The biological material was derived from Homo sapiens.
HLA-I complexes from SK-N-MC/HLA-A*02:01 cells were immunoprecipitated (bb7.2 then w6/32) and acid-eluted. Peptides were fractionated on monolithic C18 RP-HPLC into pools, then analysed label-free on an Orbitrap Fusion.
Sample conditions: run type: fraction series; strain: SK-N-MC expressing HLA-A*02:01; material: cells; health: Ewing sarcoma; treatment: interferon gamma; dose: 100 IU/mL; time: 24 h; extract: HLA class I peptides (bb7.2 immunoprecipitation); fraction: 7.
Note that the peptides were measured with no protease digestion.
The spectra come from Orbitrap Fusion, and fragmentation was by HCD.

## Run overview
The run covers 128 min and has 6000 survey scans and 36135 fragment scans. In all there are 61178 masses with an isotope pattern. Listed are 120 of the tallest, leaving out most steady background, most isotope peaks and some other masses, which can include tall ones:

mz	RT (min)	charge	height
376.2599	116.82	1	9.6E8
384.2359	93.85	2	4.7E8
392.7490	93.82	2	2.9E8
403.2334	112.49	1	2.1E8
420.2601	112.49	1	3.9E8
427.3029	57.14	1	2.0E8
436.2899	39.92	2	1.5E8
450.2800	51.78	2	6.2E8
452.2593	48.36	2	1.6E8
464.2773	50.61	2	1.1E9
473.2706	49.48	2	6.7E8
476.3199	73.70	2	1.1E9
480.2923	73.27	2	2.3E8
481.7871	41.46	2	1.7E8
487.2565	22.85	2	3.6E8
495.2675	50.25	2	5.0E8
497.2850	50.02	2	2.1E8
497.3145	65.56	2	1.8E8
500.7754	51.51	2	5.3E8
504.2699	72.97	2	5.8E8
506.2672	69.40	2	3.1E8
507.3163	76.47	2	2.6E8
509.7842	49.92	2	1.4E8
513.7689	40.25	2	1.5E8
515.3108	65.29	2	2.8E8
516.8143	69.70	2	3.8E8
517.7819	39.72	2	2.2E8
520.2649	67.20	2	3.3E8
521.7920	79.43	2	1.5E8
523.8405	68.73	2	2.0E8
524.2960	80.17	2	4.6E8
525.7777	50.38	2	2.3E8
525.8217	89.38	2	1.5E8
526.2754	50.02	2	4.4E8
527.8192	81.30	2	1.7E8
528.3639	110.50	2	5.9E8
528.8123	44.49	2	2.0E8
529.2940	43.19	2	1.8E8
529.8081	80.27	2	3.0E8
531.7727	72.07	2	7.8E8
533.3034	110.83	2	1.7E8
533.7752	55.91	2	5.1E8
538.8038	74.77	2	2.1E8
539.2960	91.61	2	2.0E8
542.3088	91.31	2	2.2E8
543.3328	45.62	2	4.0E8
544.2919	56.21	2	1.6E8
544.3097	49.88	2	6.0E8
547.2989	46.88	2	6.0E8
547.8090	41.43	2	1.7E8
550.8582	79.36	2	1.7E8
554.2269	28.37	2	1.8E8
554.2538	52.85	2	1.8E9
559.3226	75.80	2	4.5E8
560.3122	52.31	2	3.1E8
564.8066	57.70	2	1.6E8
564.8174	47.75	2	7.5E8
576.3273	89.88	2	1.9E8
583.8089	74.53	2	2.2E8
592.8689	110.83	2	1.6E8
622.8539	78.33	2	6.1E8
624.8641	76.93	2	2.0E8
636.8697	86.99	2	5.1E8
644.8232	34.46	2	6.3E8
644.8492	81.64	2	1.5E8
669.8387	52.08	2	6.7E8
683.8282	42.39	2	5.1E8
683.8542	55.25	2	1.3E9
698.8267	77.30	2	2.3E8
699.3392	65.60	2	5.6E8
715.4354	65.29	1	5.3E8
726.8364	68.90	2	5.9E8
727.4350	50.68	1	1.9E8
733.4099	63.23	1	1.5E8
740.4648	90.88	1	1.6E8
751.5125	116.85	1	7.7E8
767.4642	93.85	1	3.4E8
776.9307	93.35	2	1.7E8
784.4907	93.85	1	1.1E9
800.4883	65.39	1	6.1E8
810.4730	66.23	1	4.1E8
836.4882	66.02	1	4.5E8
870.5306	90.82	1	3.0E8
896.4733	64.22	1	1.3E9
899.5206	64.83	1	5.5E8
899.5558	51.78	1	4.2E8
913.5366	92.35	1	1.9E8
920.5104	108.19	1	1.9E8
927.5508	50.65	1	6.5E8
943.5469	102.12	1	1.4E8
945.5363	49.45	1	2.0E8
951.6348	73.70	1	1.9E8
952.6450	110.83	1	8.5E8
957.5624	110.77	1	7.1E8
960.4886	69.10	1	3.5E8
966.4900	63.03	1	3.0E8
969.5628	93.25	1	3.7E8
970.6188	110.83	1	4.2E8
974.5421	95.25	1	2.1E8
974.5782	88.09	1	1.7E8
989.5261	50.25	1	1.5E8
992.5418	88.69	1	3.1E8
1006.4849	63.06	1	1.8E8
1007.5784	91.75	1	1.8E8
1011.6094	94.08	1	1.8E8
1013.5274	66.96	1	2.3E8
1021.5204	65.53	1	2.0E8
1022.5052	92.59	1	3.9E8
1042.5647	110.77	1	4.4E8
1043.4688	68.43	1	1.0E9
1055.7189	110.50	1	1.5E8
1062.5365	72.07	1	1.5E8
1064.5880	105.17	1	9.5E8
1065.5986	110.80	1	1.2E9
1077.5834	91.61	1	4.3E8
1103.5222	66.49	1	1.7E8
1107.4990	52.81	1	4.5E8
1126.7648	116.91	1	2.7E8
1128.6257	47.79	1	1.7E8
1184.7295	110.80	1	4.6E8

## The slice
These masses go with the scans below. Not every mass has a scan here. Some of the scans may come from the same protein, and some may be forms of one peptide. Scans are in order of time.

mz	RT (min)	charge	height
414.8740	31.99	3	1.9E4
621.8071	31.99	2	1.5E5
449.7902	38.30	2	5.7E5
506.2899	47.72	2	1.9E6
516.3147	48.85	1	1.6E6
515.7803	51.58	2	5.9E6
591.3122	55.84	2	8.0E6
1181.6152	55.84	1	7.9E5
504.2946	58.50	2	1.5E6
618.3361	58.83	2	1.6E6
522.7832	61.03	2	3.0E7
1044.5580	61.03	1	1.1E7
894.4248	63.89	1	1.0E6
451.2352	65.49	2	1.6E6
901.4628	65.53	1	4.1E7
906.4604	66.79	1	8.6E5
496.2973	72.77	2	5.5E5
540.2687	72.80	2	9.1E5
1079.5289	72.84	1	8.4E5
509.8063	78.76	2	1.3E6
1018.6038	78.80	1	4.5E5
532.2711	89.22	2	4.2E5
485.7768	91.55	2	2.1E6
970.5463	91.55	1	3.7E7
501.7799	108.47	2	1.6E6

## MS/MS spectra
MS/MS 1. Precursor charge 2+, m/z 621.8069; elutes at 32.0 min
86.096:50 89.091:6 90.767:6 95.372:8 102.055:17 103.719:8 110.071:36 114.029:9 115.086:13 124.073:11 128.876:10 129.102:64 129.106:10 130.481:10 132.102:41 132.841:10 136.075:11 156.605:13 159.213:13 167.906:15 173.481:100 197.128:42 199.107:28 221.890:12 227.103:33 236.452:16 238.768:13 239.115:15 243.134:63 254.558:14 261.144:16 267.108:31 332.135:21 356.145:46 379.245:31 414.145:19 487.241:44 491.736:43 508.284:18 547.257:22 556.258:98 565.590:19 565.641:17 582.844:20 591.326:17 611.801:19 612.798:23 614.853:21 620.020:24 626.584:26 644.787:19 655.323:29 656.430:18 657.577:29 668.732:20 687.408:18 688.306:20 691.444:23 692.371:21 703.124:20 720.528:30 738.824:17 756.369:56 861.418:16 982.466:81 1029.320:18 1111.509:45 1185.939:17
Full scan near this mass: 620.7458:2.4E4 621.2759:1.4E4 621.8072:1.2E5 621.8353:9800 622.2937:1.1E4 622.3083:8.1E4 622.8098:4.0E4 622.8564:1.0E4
Annotation: 132.10 (y1 +I), 261.14 (y2 +E), 487.24 (y4 +PE), 379.25 (b3 +KLH), 508.28 (b4 +E), 655.32 (b5 +M[Oxidation]), 756.37 (b6 +T), 982.47 (b8 +PE), 491.74 (b8++), 1111.51 (b9 +E), 556.26 (b9++), 243.13 (y2-H2O), 591.33 (b5-CH4SO), 692.37 (b6-CH4SO), 547.26 (b9-H2O++), 612.80 (precursor-H2O++), 356.15 (int. PEE), 414.15 (int. HEM[Oxidation]), 86.10 (immonium L/I), 102.06 (immonium E), 110.07 (immonium H)
Sequence: KLHEM[Oxidation]TPEEI
Estimated confidence: 95%
From: Zinc finger protein 292 (ZNF292, O60281)

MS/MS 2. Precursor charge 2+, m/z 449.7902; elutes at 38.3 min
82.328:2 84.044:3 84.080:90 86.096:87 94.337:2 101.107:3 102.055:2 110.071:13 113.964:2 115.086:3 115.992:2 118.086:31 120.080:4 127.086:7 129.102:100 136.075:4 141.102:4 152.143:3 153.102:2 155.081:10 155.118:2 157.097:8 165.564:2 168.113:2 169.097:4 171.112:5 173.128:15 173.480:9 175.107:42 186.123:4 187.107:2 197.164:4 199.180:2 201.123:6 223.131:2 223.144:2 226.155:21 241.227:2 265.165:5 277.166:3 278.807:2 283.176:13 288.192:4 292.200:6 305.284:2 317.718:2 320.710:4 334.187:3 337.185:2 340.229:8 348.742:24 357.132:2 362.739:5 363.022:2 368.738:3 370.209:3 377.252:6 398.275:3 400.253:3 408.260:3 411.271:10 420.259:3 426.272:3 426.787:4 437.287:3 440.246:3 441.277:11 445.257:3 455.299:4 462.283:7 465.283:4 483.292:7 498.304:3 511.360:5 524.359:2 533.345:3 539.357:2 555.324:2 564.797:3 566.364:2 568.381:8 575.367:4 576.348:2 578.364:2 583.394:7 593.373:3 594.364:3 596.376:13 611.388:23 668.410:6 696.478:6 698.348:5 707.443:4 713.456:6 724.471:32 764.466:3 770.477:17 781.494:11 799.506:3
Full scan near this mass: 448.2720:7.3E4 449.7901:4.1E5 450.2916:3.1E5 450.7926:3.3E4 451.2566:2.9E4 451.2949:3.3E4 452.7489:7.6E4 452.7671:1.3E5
Annotation: 118.09 (y1 +V), 175.11 (y2 +G), 288.19 (y3 +I), 713.46 (y7), 770.48 (y8 +G), 186.12 (b2 +KG), 283.18 (b3 +P), 411.27 (b4 +K), 498.30 (b5 +S), 611.39 (b6 +L), 724.47 (b7 +I), 362.74 (b7++), 781.49 (b8 +G), 157.10 (y2-H2O), 168.11 (b2-H2O), 169.10 (b2-NH3), 265.17 (b3-H2O), 593.37 (b6-H2O), 594.36 (b6-NH3), 707.44 (b7-NH3), 764.47 (b8-NH3), 101.11 (a1), 583.39 (a6), 696.48 (a7), 441.28 (precursor-NH3++), 370.21 (int. GPKS), 426.27 (int. PKSL), 539.36 (int. PKSLI), 596.38 (int. PKSLIG), 84.08 (immonium K-NH3), 86.10 (immonium L/I)
Sequence: KGPKSLIGV
Estimated confidence: 99%
From: UTP--glucose-1-phosphate uridylyltransferase (UGP2, Q16851)

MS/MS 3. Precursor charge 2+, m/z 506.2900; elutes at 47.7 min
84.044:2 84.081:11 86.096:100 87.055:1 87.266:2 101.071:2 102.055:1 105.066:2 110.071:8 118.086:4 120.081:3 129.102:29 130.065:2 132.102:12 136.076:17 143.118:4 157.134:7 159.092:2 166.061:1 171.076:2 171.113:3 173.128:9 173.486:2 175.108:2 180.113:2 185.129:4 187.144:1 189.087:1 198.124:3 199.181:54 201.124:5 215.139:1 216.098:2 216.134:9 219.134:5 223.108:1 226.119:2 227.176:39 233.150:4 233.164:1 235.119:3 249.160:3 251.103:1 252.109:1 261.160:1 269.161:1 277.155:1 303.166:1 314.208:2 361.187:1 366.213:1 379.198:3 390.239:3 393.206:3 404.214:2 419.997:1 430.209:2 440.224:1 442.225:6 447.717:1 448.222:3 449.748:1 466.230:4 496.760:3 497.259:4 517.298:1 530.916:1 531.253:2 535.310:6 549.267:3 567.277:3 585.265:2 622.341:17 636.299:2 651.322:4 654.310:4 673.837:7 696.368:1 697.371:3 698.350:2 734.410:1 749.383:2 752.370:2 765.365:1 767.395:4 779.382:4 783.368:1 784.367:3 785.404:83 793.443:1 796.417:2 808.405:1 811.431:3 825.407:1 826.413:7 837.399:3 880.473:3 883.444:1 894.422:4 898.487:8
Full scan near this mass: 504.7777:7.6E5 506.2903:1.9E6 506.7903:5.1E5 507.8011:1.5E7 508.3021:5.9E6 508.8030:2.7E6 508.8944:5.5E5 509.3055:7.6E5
Annotation: 132.10 (y1 +L), 219.13 (y2 +S), 535.31 (y5 +KST), 622.34 (y6 +S), 785.40 (y7 +Y), 393.21 (y7++), 898.49 (y8 +L), 449.75 (y8++), 227.18 (b2 +LL), 390.24 (b3 +Y), 793.44 (b7), 880.47 (b8 +S), 201.12 (y2-H2O), 517.30 (y5-H2O), 767.40 (y7-H2O), 199.18 (a2), 171.08 (int. ST-H2O), 189.09 (int. ST), 198.12 (int. SK-H2O), 216.13 (int. SK), 223.11 (int. YS-CO), 249.16 (int. LY-CO), 251.10 (int. YS), 277.16 (int. LY), 303.17 (int. SKS), 361.19 (int. YSK-H2O), 379.20 (int. YSK), 404.21 (int. SKST), 466.23 (int. YSKS), 84.08 (immonium K-NH3), 86.10 (immonium L/I), 136.08 (immonium Y)
Sequence: LLYSKSTSL
Estimated confidence: 99%
From: Sentrin-specific protease 3 (SENP3, Q9H4L4)

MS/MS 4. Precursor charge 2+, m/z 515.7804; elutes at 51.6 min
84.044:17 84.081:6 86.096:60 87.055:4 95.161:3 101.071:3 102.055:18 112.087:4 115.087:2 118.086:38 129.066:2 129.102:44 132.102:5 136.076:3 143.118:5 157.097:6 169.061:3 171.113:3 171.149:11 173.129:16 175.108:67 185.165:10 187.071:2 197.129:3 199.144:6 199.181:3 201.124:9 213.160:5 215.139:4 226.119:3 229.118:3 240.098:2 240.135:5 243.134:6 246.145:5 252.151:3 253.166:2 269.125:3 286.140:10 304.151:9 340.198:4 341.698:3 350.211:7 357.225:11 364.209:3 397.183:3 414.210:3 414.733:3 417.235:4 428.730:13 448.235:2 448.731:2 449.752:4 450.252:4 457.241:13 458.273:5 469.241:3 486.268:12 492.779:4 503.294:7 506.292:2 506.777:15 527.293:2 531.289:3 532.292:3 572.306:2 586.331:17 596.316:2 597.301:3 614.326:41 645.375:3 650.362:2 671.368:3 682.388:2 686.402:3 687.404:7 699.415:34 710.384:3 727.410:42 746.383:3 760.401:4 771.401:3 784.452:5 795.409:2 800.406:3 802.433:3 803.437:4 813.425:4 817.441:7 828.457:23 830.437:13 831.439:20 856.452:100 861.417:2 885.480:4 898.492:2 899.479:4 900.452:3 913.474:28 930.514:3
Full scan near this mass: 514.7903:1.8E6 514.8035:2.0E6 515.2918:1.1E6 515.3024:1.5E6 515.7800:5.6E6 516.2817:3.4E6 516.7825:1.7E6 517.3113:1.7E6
Annotation: 118.09 (y1 +V), 175.11 (y2 +G), 304.15 (y3 +E), 417.24 (y4 +L), 830.44 (y7 +REQ), 201.12 (b2 +SL), 357.23 (b3 +R), 486.27 (b4 +E), 614.33 (b5 +Q), 727.41 (b6 +L), 364.21 (b6++), 856.45 (b7 +E), 428.73 (b7++), 913.47 (b8 +G), 457.24 (b8++), 157.10 (y2-H2O), 286.14 (y3-H2O), 340.20 (b3-NH3), 469.24 (b4-NH3), 596.32 (b5-H2O), 597.30 (b5-NH3), 710.38 (b6-NH3), 448.24 (b8-H2O++), 448.73 (b8-NH3++), 173.13 (a2), 458.27 (a4), 586.33 (a5), 699.42 (a6), 828.46 (a7), 885.48 (a8), 506.78 (precursor-H2O++), 169.06 (int. EG-H2O), 187.07 (int. EG), 215.14 (int. LE-CO), 243.13 (int. LE), 414.21 (int. REQ), 527.29 (int. LREQ), 84.04 (immonium E-H2O), 86.10 (immonium L/I), 101.07 (immonium Q), 102.06 (immonium E), 112.09 (immonium R-NH3)
Sequence: SLREQLEGV
Estimated confidence: 99%
From: Coiled-coil domain-containing protein 22 (CCDC22, O60826)

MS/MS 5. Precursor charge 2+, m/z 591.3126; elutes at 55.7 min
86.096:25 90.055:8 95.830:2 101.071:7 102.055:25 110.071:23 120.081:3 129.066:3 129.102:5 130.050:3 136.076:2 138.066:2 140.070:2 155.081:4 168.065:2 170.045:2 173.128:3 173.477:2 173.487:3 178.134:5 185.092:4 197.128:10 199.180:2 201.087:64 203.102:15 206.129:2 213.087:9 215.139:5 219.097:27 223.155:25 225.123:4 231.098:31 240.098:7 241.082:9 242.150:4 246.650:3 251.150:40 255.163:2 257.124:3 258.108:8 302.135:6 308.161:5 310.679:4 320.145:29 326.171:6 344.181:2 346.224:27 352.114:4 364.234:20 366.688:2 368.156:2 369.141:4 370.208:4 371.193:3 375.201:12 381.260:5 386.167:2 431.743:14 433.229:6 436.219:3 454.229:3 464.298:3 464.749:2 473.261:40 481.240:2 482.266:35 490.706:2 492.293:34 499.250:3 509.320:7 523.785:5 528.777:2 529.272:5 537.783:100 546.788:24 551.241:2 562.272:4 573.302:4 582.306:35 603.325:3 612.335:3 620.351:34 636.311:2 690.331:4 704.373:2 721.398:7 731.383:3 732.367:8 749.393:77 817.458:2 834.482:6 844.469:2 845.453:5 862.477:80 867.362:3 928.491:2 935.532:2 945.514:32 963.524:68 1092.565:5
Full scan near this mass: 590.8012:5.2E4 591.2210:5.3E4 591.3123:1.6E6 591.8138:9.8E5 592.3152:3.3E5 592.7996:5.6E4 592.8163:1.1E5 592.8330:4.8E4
Annotation: 90.06 (y1 +A), 219.10 (y2 +E), 320.15 (y3 +T), 433.23 (y4 +L), 562.27 (y5 +E), 690.33 (y6 +Q), 251.15 (b2 +HL), 364.23 (b3 +L), 492.29 (b4 +Q), 620.35 (b5 +Q), 310.68 (b5++), 749.39 (b6 +E), 375.20 (b6++), 862.48 (b7 +L), 431.74 (b7++), 963.52 (b8 +T), 482.27 (b8++), 1092.57 (b9 +E), 546.79 (b9++), 201.09 (y2-H2O), 302.14 (y3-H2O), 346.22 (b3-H2O), 603.33 (b5-NH3), 731.38 (b6-H2O), 732.37 (b6-NH3), 366.69 (b6-NH3++), 844.47 (b7-H2O), 845.45 (b7-NH3), 945.51 (b8-H2O), 473.26 (b8-H2O++), 537.78 (b9-H2O++), 223.16 (a2), 464.30 (a4), 721.40 (a6), 834.48 (a7), 935.53 (a8), 582.31 (precursor-H2O++), 197.13 (int. LT-H2O), 203.10 (int. TE-CO), 213.09 (int. TE-H2O), 215.14 (int. LT), 231.10 (int. TE), 240.10 (int. QE-H2O), 242.15 (int. LQ), 257.12 (int. QQ), 258.11 (int. QE), 326.17 (int. ELT-H2O), 344.18 (int. ELT), 368.16 (int. QQE-H2O), 370.21 (int. LQQ), 371.19 (int. QEL), 386.17 (int. QQE), 499.25 (int. LQQE), 86.10 (immonium L/I), 101.07 (immonium Q), 102.06 (immonium E), 110.07 (immonium H)
Sequence: HLLQQELTEA
Estimated confidence: 99%
From: Bone marrow stromal antigen 2 (BST2, Q10589)

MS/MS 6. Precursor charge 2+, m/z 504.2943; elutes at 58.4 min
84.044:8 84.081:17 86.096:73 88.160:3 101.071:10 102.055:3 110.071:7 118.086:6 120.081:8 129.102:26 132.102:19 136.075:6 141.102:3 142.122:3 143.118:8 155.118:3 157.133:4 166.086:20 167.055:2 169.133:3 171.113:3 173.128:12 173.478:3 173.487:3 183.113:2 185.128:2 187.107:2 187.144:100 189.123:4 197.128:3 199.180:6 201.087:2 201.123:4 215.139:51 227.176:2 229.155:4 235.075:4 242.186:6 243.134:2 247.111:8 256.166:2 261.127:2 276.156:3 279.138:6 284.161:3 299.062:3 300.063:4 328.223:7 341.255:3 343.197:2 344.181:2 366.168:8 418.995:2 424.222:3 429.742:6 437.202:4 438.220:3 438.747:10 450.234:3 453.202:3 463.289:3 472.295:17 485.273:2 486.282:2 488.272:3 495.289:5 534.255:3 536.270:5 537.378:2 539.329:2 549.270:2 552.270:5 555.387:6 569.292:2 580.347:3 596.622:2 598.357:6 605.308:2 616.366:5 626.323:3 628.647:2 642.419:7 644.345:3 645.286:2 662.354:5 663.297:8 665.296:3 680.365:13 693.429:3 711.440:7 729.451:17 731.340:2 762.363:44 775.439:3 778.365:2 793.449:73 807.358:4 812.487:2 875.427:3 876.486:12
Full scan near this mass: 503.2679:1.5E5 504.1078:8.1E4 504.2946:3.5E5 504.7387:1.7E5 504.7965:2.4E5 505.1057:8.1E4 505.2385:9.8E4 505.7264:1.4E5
Annotation: 132.10 (y1 +L), 279.14 (y2 +M[Oxidation]), 366.17 (y3 +S), 453.20 (y4 +S), 552.27 (y5 +V), 680.37 (y6 +K), 793.45 (y7 +L), 215.14 (b2 +TL), 328.22 (b3 +L), 555.39 (b5 +KV), 642.42 (b6 +S), 729.45 (b7 +S), 876.49 (b8 +M[Oxidation]), 438.75 (b8++), 261.13 (y2-H2O), 488.27 (y5-CH4SO), 534.26 (y5-H2O), 616.37 (y6-CH4SO), 662.35 (y6-H2O), 775.44 (y7-H2O), 197.13 (b2-H2O), 537.38 (b5-H2O), 711.44 (b7-H2O), 812.49 (b8-CH4SO), 429.74 (b8-H2O++), 187.14 (a2), 472.30 (precursor-CH4SO++), 495.29 (precursor-H2O++), 187.11 (int. VS), 199.18 (int. LL-CO), 227.18 (int. LL), 235.08 (int. SM[Oxidation]), 242.19 (int. LK), 341.26 (int. LKV), 84.08 (immonium K-NH3), 86.10 (immonium L/I)
Sequence: TLLKVSSM[Oxidation]L
Estimated confidence: 99%
From: Calcineurin-binding protein cabin-1 (CABIN1, Q9Y6J0)

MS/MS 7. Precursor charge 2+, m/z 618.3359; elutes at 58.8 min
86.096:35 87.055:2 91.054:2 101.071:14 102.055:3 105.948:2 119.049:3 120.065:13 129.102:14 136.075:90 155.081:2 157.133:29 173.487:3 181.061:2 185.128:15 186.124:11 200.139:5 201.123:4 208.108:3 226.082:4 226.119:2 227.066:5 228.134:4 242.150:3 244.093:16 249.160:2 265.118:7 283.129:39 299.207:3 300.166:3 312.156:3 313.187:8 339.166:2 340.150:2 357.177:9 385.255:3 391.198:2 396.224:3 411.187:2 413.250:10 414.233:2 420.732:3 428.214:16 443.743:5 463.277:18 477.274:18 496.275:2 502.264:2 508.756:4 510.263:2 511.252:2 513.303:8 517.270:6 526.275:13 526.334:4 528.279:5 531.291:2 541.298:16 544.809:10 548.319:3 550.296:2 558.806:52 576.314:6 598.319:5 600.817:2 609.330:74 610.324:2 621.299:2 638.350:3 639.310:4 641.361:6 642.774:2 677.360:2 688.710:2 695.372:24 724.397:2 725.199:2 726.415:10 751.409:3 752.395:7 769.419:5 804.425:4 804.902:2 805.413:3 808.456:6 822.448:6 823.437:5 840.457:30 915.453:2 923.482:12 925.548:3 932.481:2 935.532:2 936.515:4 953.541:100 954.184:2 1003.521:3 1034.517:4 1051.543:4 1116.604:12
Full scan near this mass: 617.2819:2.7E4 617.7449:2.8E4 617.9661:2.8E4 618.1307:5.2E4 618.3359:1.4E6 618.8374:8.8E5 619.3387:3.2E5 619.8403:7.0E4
Annotation: 120.07 (y1 +T), 283.13 (y2 +Y), 638.35 (y5 +KNI), 695.37 (y6 +G), 808.46 (y7 +I), 923.48 (y8 +D), 1051.54 (y9 +Q), 526.28 (y9++), 185.13 (b2 +AL), 313.19 (b3 +Q), 428.21 (b4 +D), 541.30 (b5 +I), 598.32 (b6 +G), 726.42 (b7 +K), 840.46 (b8 +N), 420.73 (b8++), 953.54 (b9 +I), 477.27 (b9++), 1116.60 (b10 +Y), 558.81 (b10++), 102.06 (y1-H2O), 265.12 (y2-H2O), 677.36 (y6-H2O), 1034.52 (y9-NH3), 517.27 (y9-H2O++), 411.19 (b4-NH3), 822.45 (b8-H2O), 823.44 (b8-NH3), 935.53 (b9-H2O), 936.52 (b9-NH3), 550.30 (b10-NH3++), 157.13 (a2), 513.30 (a5), 925.55 (a9), 609.33 (precursor-H2O++), 186.12 (int. GK), 200.14 (int. NI-CO), 228.13 (int. NI), 242.15 (int. LQ), 244.09 (int. QD), 299.21 (int. IGK), 300.17 (int. GKN), 357.18 (int. LQD), 391.20 (int. NIY), 413.25 (int. IGKN), 414.23 (int. DIGK), 86.10 (immonium L/I), 87.06 (immonium N), 101.07 (immonium Q), 136.08 (immonium Y)
Sequence: ALQDIGKNIYT
Estimated confidence: 99%
From: RNA-binding protein NOB1 (NOB1, Q9ULX3)

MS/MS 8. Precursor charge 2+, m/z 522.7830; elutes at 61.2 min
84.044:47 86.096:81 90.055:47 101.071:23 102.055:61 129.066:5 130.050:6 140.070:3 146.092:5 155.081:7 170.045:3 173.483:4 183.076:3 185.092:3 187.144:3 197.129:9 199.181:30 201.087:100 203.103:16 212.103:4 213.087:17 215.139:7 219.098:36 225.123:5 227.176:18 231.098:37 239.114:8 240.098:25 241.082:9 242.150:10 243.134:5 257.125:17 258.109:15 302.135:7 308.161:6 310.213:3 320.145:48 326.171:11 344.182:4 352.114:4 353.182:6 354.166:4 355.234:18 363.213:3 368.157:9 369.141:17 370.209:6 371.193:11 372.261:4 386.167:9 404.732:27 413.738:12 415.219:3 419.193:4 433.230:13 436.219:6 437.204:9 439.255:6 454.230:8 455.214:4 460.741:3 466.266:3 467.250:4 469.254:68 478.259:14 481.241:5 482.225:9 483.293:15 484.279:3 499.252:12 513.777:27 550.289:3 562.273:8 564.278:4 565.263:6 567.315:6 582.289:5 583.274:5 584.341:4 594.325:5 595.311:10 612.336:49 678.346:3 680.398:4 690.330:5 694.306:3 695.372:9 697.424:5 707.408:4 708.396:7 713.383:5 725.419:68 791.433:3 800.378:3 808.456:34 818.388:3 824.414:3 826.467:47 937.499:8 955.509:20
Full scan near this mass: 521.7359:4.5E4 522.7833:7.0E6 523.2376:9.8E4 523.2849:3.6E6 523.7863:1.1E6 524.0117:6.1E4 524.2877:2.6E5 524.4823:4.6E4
Relative to scan 5, the neutral mass is about 137.06 Da lighter. Shared peaks include that scan's y1, y2, y3, y4, y5 and y6. Moved by the same mass: scan 5's b3 to 227.18 (b2 here), b4 to 355.23 (b3 here), b5 to 483.29 (b4 here), b6 to 612.34 (b5 here), b7 to 725.42 (b6 here).
Annotation: 90.06 (y1 +A), 219.10 (y2 +E), 320.15 (y3 +T), 433.23 (y4 +L), 562.27 (y5 +E), 690.33 (y6 +Q), 818.39 (y7 +Q), 227.18 (b2 +LL), 355.23 (b3 +Q), 483.29 (b4 +Q), 612.34 (b5 +E), 725.42 (b6 +L), 826.47 (b7 +T), 955.51 (b8 +E), 201.09 (y2-H2O), 302.14 (y3-H2O), 415.22 (y4-H2O), 800.38 (y7-H2O), 466.27 (b4-NH3), 594.33 (b5-H2O), 595.31 (b5-NH3), 707.41 (b6-H2O), 708.40 (b6-NH3), 808.46 (b7-H2O), 937.50 (b8-H2O), 199.18 (a2), 584.34 (a5), 697.42 (a6), 513.78 (precursor-H2O++), 187.14 (int. LT-CO), 197.13 (int. LT-H2O), 203.10 (int. TE-CO), 213.09 (int. TE-H2O), 215.14 (int. LT), 225.12 (int. EL-H2O), 231.10 (int. TE), 240.10 (int. QE-H2O), 242.15 (int. LQ), 243.13 (int. EL), 257.13 (int. QQ), 258.11 (int. QE), 326.17 (int. ELT-H2O), 344.18 (int. ELT), 353.18 (int. QEL-H2O), 368.16 (int. QQE-H2O), 370.21 (int. LQQ), 371.19 (int. QEL), 386.17 (int. QQE), 499.25 (int. LQQE), 84.04 (immonium E-H2O), 86.10 (immonium L/I), 101.07 (immonium Q), 102.06 (immonium E)
Sequence: LLQQELTEA
Estimated confidence: 99%
From: Bone marrow stromal antigen 2 (BST2, Q10589)

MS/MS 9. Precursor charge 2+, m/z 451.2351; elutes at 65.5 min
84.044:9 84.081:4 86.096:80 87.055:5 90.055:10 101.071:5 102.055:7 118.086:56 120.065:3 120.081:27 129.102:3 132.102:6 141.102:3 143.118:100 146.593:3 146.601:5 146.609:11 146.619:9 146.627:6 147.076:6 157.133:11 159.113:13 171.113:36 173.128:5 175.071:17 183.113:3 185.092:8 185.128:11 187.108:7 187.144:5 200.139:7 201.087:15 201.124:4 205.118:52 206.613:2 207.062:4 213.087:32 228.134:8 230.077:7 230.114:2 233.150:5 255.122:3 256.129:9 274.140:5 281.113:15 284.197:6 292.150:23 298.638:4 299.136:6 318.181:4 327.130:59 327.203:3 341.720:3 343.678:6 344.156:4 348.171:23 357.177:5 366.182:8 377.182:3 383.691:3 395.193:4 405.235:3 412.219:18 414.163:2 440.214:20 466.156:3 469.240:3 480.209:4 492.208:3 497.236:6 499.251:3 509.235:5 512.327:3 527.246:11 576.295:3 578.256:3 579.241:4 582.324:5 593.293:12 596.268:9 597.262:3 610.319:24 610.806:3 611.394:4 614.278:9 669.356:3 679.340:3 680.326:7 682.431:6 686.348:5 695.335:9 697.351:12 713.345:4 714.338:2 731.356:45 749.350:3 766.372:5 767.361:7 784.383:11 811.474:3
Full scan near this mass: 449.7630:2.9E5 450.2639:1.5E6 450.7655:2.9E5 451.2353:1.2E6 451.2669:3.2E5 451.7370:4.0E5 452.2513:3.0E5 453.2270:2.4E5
Annotation: 118.09 (y1 +V), 205.12 (y2 +S), 292.15 (y3 +S), 405.24 (y4 +I), 731.36 (y7 +PDN), 171.11 (b2 +GL), 497.24 (b5 +PDN), 610.32 (b6 +I), 697.35 (b7 +S), 784.38 (b8 +S), 187.11 (y2-H2O), 274.14 (y3-H2O), 713.35 (y7-H2O), 480.21 (b5-NH3), 593.29 (b6-NH3), 679.34 (b7-H2O), 680.33 (b7-NH3), 766.37 (b8-H2O), 767.36 (b8-NH3), 143.12 (a2), 469.24 (a5), 582.32 (a6), 669.36 (a7), 147.08 (int. SS-CO), 173.13 (int. IS-CO), 175.07 (int. SS), 183.11 (int. IS-H2O), 185.09 (int. PD-CO), 200.14 (int. NI-CO), 201.12 (int. IS), 213.09 (int. PD), 228.13 (int. NI), 230.08 (int. DN), 327.13 (int. PDN), 440.21 (int. LPDN), 527.25 (int. PDNIS), 614.28 (int. PDNISS), 86.10 (immonium L/I), 87.06 (immonium N)
Sequence: GLPDNISSV
Estimated confidence: 90%
From: UTP--glucose-1-phosphate uridylyltransferase (UGP2, Q16851)

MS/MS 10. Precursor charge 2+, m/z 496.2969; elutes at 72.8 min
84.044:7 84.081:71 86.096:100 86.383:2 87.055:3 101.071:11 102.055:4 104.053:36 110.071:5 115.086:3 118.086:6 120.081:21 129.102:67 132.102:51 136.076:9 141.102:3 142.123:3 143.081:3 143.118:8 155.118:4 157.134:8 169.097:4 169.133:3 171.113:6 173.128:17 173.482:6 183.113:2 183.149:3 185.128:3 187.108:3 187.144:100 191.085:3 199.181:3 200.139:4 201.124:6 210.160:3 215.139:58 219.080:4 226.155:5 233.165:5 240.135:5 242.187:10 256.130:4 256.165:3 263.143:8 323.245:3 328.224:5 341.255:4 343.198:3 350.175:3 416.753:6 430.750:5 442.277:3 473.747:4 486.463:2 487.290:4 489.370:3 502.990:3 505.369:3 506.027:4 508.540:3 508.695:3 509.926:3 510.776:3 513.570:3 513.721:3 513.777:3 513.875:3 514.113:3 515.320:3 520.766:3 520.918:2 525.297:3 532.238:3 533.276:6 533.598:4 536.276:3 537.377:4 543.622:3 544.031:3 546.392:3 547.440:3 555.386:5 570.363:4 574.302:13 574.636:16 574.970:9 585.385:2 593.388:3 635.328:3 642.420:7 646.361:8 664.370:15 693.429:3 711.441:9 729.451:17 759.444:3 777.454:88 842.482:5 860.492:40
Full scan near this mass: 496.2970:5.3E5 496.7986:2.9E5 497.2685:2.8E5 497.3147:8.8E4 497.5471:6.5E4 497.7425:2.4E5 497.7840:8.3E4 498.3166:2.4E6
Relative to scan 6, this peptide measures about 15.99 Da lighter. The peaks in common include scan 6's b2, b3, b5, b6, b7 and y1. Shifted by that mass, divided by the ion's charge: that scan's b8 to 860.49, b8++ to 430.75, y2 to 263.14, y3 to 350.18, y5 to 536.28.
Annotation: 132.10 (y1 +L), 263.14 (y2 +M), 350.18 (y3 +S), 536.28 (y5 +VS), 664.37 (y6 +K), 777.45 (y7 +L), 215.14 (b2 +TL), 328.22 (b3 +L), 555.39 (b5 +KV), 642.42 (b6 +S), 729.45 (b7 +S), 860.49 (b8 +M), 430.75 (b8++), 646.36 (y6-H2O), 759.44 (y7-H2O), 537.38 (b5-H2O), 711.44 (b7-H2O), 842.48 (b8-H2O), 187.14 (a2), 487.29 (precursor-H2O++), 169.10 (int. VS-H2O), 187.11 (int. VS), 191.09 (int. SM-CO), 219.08 (int. SM), 242.19 (int. LK), 341.26 (int. LKV), 84.08 (immonium K-NH3), 86.10 (immonium L/I), 104.05 (immonium M)
Sequence: TLLKVSSML
Estimated confidence: 99%
From: Calcineurin-binding protein cabin-1 (CABIN1, Q9Y6J0)

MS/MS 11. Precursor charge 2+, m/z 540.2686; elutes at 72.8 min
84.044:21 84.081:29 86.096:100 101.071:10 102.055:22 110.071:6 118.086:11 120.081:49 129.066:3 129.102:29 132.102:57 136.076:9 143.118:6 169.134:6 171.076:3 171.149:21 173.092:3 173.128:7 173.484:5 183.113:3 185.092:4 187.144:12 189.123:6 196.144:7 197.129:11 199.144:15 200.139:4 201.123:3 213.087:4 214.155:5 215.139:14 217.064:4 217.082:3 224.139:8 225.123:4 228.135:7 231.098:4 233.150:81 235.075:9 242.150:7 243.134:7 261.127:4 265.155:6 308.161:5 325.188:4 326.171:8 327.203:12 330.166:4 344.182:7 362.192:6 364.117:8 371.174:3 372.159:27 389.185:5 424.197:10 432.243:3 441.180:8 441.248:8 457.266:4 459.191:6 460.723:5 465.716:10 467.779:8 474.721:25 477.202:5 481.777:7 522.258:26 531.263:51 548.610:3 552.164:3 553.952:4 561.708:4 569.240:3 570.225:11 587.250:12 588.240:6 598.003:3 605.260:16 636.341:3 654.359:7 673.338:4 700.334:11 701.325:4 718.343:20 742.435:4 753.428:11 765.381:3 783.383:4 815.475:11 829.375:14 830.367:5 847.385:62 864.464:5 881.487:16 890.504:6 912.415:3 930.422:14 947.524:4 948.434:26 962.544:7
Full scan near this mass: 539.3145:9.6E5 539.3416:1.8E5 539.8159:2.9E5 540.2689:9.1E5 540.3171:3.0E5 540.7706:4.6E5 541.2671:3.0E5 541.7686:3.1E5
Annotation: 132.10 (y1 +L), 233.15 (y2 +T), 362.19 (y3 +E), 242.15 (b2 +QL), 389.19 (b3 +M[Oxidation]), 605.26 (b5 +SE), 718.34 (b6 +L), 847.39 (b7 +E), 948.43 (b8 +T), 215.14 (y2-H2O), 344.18 (y3-H2O), 457.27 (y4-H2O), 673.34 (y6-H2O), 224.14 (b2-H2O), 225.12 (b2-NH3), 325.19 (b3-CH4SO), 371.17 (b3-H2O), 372.16 (b3-NH3), 459.19 (b4-NH3), 587.25 (b5-H2O), 700.33 (b6-H2O), 783.38 (b7-CH4SO), 829.38 (b7-H2O), 830.37 (b7-NH3), 930.42 (b8-H2O), 101.07 (a1), 214.16 (a2), 531.26 (precursor-H2O++), 213.09 (int. ET-H2O), 217.06 (int. M[Oxidation]S-H2O), 217.08 (int. SE), 231.10 (int. ET), 235.08 (int. M[Oxidation]S), 243.13 (int. EL), 261.13 (int. LM[Oxidation]), 330.17 (int. SEL), 364.12 (int. M[Oxidation]SE), 477.20 (int. LM[Oxidation]SE), 84.04 (immonium E-H2O), 86.10 (immonium L/I), 102.06 (immonium E)
Sequence: QLM[Oxidation]SELETL
Estimated confidence: 99%
From: Coiled-coil domain-containing protein 22 (CCDC22, O60826)

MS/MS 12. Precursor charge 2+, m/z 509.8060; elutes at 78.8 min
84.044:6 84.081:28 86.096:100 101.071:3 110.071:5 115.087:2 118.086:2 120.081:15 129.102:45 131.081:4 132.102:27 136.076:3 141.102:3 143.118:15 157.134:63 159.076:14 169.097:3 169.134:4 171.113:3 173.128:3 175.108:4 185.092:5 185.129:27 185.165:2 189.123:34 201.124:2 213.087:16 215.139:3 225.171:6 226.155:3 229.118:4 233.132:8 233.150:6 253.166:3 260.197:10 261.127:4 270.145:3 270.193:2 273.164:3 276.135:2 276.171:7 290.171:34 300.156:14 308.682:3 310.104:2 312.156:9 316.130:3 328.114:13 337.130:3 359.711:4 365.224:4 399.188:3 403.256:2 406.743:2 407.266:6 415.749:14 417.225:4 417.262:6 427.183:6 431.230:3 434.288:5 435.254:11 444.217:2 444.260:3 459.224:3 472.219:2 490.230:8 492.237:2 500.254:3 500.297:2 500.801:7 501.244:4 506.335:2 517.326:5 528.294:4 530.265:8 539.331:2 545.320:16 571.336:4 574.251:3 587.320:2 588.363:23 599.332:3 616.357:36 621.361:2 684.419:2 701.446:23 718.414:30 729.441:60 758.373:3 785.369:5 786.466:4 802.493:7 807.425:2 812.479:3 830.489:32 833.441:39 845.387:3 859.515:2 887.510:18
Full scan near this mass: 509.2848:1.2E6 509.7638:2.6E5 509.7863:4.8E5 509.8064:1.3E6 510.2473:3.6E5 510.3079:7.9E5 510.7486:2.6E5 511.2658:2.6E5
Annotation: 132.10 (y1 +L), 189.12 (y2 +G), 290.17 (y3 +T), 403.26 (y4 +I), 270.19 (b2 +RI), 417.26 (b3 +F), 545.32 (b4 +Q), 273.16 (b4++), 616.36 (b5 +A), 308.68 (b5++), 729.44 (b6 +I), 365.22 (b6++), 830.49 (b7 +T), 415.75 (b7++), 887.51 (b8 +G), 444.26 (b8++), 171.11 (y2-H2O), 253.17 (b2-NH3), 528.29 (b4-NH3), 599.33 (b5-NH3), 812.48 (b7-H2O), 406.74 (b7-H2O++), 435.25 (b8-H2O++), 517.33 (a4), 588.36 (a5), 701.45 (a6), 802.49 (a7), 859.52 (a8), 500.80 (precursor-H2O++), 131.08 (int. TG-CO), 159.08 (int. TG), 215.14 (int. IT), 276.14 (int. FQ), 84.04 (immonium Q-NH3), 86.10 (immonium L/I), 101.07 (immonium Q), 120.08 (immonium F)
Sequence: RIFQAITGL
Estimated confidence: 99%
From: Zinc finger protein 292 (ZNF292, O60281)
Probably co-isolated: AIDPDVFKI (2+), giving 185.13 (b2), 260.20 (y2), 300.16 (b3), 407.27 (y3), 506.34 (y4), 621.36 (y5), 718.41 (y6), 758.37 (b7), 833.44 (y7)

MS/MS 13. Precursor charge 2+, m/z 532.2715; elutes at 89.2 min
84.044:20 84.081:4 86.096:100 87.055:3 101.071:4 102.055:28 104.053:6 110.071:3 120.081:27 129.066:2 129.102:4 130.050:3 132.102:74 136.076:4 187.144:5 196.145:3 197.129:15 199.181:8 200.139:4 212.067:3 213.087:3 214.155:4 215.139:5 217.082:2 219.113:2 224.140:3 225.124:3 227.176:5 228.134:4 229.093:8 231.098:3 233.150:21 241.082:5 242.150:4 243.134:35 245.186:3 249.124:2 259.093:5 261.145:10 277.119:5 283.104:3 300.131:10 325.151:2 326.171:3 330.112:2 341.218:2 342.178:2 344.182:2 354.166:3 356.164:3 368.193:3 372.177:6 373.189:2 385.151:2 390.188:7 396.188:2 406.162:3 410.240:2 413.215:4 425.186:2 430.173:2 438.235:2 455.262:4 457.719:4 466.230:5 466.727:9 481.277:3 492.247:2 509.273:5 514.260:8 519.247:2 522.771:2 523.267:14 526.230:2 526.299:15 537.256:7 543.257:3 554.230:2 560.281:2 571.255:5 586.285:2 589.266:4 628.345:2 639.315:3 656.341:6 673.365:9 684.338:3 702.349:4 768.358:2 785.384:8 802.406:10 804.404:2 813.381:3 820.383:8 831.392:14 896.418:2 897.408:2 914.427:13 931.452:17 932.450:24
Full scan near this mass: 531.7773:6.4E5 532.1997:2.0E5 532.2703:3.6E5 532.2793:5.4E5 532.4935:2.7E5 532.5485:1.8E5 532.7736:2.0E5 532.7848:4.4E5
Compared with scan 11, this peptide measures about 15.99 Da lighter. Shared peaks include that scan's b2, y1 and y2. Shifted by that mass: that scan's b3 to 373.19, b5 to 589.27, b6 to 702.35, b7 to 831.39.
Annotation: 132.10 (y1 +L), 233.15 (y2 +T), 242.15 (b2 +QL), 373.19 (b3 +M), 589.27 (b5 +SE), 702.35 (b6 +L), 831.39 (b7 +E), 215.14 (y2-H2O), 344.18 (y3-H2O), 224.14 (b2-H2O), 225.12 (b2-NH3), 356.16 (b3-NH3), 571.26 (b5-H2O), 684.34 (b6-H2O), 813.38 (b7-H2O), 914.43 (b8-H2O), 101.07 (a1), 214.16 (a2), 523.27 (precursor-H2O++), 213.09 (int. ET-H2O), 217.08 (int. SE), 231.10 (int. ET), 243.13 (int. EL), 354.17 (int. ELE-H2O), 372.18 (int. ELE), 84.04 (immonium E-H2O), 86.10 (immonium L/I), 102.06 (immonium E), 104.05 (immonium M)
Sequence: QLMSELETL
Estimated confidence: 99%
From: Coiled-coil domain-containing protein 22 (CCDC22, O60826)
Probably co-isolated: LLNNAFEEL (2+), giving 227.18 (b2), 261.15 (y2), 341.22 (b3), 390.19 (y3), 455.26 (b4), 526.30 (b5), 537.26 (y4), 673.37 (b6), 802.41 (b7), 931.45 (b8)

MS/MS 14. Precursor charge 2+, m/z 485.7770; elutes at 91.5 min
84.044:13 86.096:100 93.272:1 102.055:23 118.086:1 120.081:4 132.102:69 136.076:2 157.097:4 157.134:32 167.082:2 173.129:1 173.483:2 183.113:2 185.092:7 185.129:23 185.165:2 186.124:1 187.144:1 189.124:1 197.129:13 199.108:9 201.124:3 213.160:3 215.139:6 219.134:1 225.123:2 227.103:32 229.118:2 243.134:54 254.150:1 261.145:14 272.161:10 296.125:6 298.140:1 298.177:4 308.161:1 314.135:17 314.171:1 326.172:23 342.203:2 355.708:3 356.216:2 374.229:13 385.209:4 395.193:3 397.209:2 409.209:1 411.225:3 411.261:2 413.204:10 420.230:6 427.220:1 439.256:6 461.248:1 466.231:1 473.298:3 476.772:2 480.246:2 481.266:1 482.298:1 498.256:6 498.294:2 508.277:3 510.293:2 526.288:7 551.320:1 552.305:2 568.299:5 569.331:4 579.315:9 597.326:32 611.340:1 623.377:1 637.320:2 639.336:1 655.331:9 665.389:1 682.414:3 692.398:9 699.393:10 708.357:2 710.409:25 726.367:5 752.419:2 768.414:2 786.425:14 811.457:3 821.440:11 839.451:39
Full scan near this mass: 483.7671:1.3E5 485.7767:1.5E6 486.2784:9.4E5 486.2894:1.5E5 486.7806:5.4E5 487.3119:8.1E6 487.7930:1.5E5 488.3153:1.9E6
Annotation: 132.10 (y1 +L), 261.15 (y2 +E), 374.23 (y3 +L), 473.30 (y4 +V), 699.39 (y6 +PE), 786.43 (y7 +S), 185.13 (b2 +AL), 272.16 (b3 +S), 498.26 (b5 +PE), 597.33 (b6 +V), 710.41 (b7 +L), 839.45 (b8 +E), 243.13 (y2-H2O), 356.22 (y3-H2O), 768.41 (y7-H2O), 254.15 (b3-H2O), 480.25 (b5-H2O), 579.32 (b6-H2O), 692.40 (b7-H2O), 821.44 (b8-H2O), 157.13 (a2), 569.33 (a6), 682.41 (a7), 811.46 (a8), 476.77 (precursor-H2O++), 157.10 (int. SP-CO), 167.08 (int. SP-H2O), 173.13 (int. LS-CO), 183.11 (int. LS-H2O), 185.09 (int. SP), 185.17 (int. VL-CO), 199.11 (int. PE-CO), 201.12 (int. LS), 213.16 (int. VL), 227.10 (int. PE), 229.12 (int. EV), 296.13 (int. SPE-H2O), 298.18 (int. LSP), 308.16 (int. PEV-H2O), 314.14 (int. SPE), 326.17 (int. PEV), 342.20 (int. EVL), 413.20 (int. SPEV), 427.22 (int. LSPE), 439.26 (int. PEVL), 568.30 (int. PEVLE), 84.04 (immonium E-H2O), 86.10 (immonium L/I), 102.06 (immonium E)
Sequence: ALSPEVLEL
Estimated confidence: 99%
From: BolA-like protein 1 (BOLA1, Q9Y3E2)

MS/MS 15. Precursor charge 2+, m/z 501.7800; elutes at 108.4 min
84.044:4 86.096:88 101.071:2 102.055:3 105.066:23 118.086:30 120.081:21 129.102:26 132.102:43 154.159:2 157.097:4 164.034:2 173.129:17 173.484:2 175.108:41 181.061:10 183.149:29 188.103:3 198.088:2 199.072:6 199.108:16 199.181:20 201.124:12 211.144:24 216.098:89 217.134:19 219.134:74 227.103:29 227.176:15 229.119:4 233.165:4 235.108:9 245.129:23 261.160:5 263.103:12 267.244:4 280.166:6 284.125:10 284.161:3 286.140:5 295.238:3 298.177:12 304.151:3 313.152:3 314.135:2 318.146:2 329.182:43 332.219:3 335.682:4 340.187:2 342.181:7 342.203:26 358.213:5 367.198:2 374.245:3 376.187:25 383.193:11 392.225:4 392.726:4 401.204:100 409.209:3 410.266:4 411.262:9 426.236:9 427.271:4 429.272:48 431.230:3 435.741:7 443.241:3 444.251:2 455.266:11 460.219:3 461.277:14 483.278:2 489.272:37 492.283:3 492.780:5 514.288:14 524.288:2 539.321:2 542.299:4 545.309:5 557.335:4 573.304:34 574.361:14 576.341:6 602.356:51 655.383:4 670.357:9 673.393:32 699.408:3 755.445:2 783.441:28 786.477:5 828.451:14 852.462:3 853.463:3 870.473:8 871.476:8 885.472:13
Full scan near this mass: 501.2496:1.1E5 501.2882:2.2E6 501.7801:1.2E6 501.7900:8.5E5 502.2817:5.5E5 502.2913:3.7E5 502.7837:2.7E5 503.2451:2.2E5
Annotation: 118.09 (y1 +V), 175.11 (y2 +G), 304.15 (y3 +E), 401.20 (y4 +P), 514.29 (y5 +L), 227.18 (b2 +LL), 342.20 (b3 +D), 489.27 (b4 +F), 602.36 (b5 +L), 699.41 (b6 +P), 828.45 (b7 +E), 885.47 (b8 +G), 157.10 (y2-H2O), 286.14 (y3-H2O), 383.19 (y4-H2O), 199.18 (a2), 461.28 (a4), 574.36 (a5), 284.13 (int. PEG), 340.19 (int. LPE), 358.21 (int. FLP), 376.19 (int. LDF), 84.04 (immonium E-H2O), 86.10 (immonium L/I), 102.06 (immonium E), 120.08 (immonium F)
Sequence: LLDFLPEGV
Estimated confidence: 99%
From: Terminal nucleotidyltransferase 5A (TENT5A, Q96IP4)
Probably co-isolated: SQIPFPLSL (2+), giving 132.10 (y1), 216.10 (b2), 219.13 (y2), 329.18 (b3), 332.22 (y3), 426.24 (b4), 429.27 (y4), 573.30 (b5), 576.34 (y5), 670.36 (b6), 673.39 (y6), 783.44 (b7), 786.48 (y7), 870.47 (b8)

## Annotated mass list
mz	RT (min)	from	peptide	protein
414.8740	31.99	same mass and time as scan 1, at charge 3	KLHEM[Oxidation]TPEEI	ZNF292
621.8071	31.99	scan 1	KLHEM[Oxidation]TPEEI	ZNF292
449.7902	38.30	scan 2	KGPKSLIGV	UGP2
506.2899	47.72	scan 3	LLYSKSTSL	SENP3
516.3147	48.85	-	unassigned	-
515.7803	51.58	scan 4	SLREQLEGV	CCDC22
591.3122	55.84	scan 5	HLLQQELTEA	BST2
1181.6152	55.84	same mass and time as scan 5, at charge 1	HLLQQELTEA	BST2
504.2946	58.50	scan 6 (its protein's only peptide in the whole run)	TLLKVSSM[Oxidation]L	CABIN1 (rests on one peptide)
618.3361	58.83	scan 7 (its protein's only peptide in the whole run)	ALQDIGKNIYT	NOB1 (rests on one peptide)
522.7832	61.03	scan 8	LLQQELTEA	BST2
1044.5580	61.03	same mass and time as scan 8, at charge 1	LLQQELTEA	BST2
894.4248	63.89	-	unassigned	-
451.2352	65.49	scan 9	GLPDNISSV	UGP2
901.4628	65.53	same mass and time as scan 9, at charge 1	GLPDNISSV	UGP2
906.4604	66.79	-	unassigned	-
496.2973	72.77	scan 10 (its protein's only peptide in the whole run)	TLLKVSSML	CABIN1 (rests on one peptide)
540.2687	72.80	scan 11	QLM[Oxidation]SELETL	CCDC22
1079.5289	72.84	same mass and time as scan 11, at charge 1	QLM[Oxidation]SELETL	CCDC22
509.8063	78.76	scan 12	RIFQAITGL	ZNF292
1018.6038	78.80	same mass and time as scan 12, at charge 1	RIFQAITGL	ZNF292
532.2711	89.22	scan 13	QLMSELETL	CCDC22
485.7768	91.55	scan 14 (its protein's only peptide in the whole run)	ALSPEVLEL	BOLA1 (rests on one peptide)
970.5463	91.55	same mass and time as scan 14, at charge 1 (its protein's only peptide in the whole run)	ALSPEVLEL	BOLA1 (rests on one peptide)
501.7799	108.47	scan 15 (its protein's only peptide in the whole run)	LLDFLPEGV	TENT5A (rests on one peptide)

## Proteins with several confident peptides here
- Scans 1 and 12: 2 peptides of Zinc finger protein 292 (ZNF292, O60281). These scans cover residues 2181-2189 and 2195-2204 of its 2723 residues.
- Scans 2 and 9: 2 peptides of UTP--glucose-1-phosphate uridylyltransferase (UGP2, Q16851). These scans cover residues 96-104 and 124-132 of its 508 residues.
- Scans 4, 11 and 13: 2 peptides of Coiled-coil domain-containing protein 22 (CCDC22, O60826). These scans cover residues 336-344 and 476-484 of its 627 residues.
- Scans 5 and 8: 2 peptides of Bone marrow stromal antigen 2 (BST2, Q10589). These scans cover residues 68-77 of its 180 residues.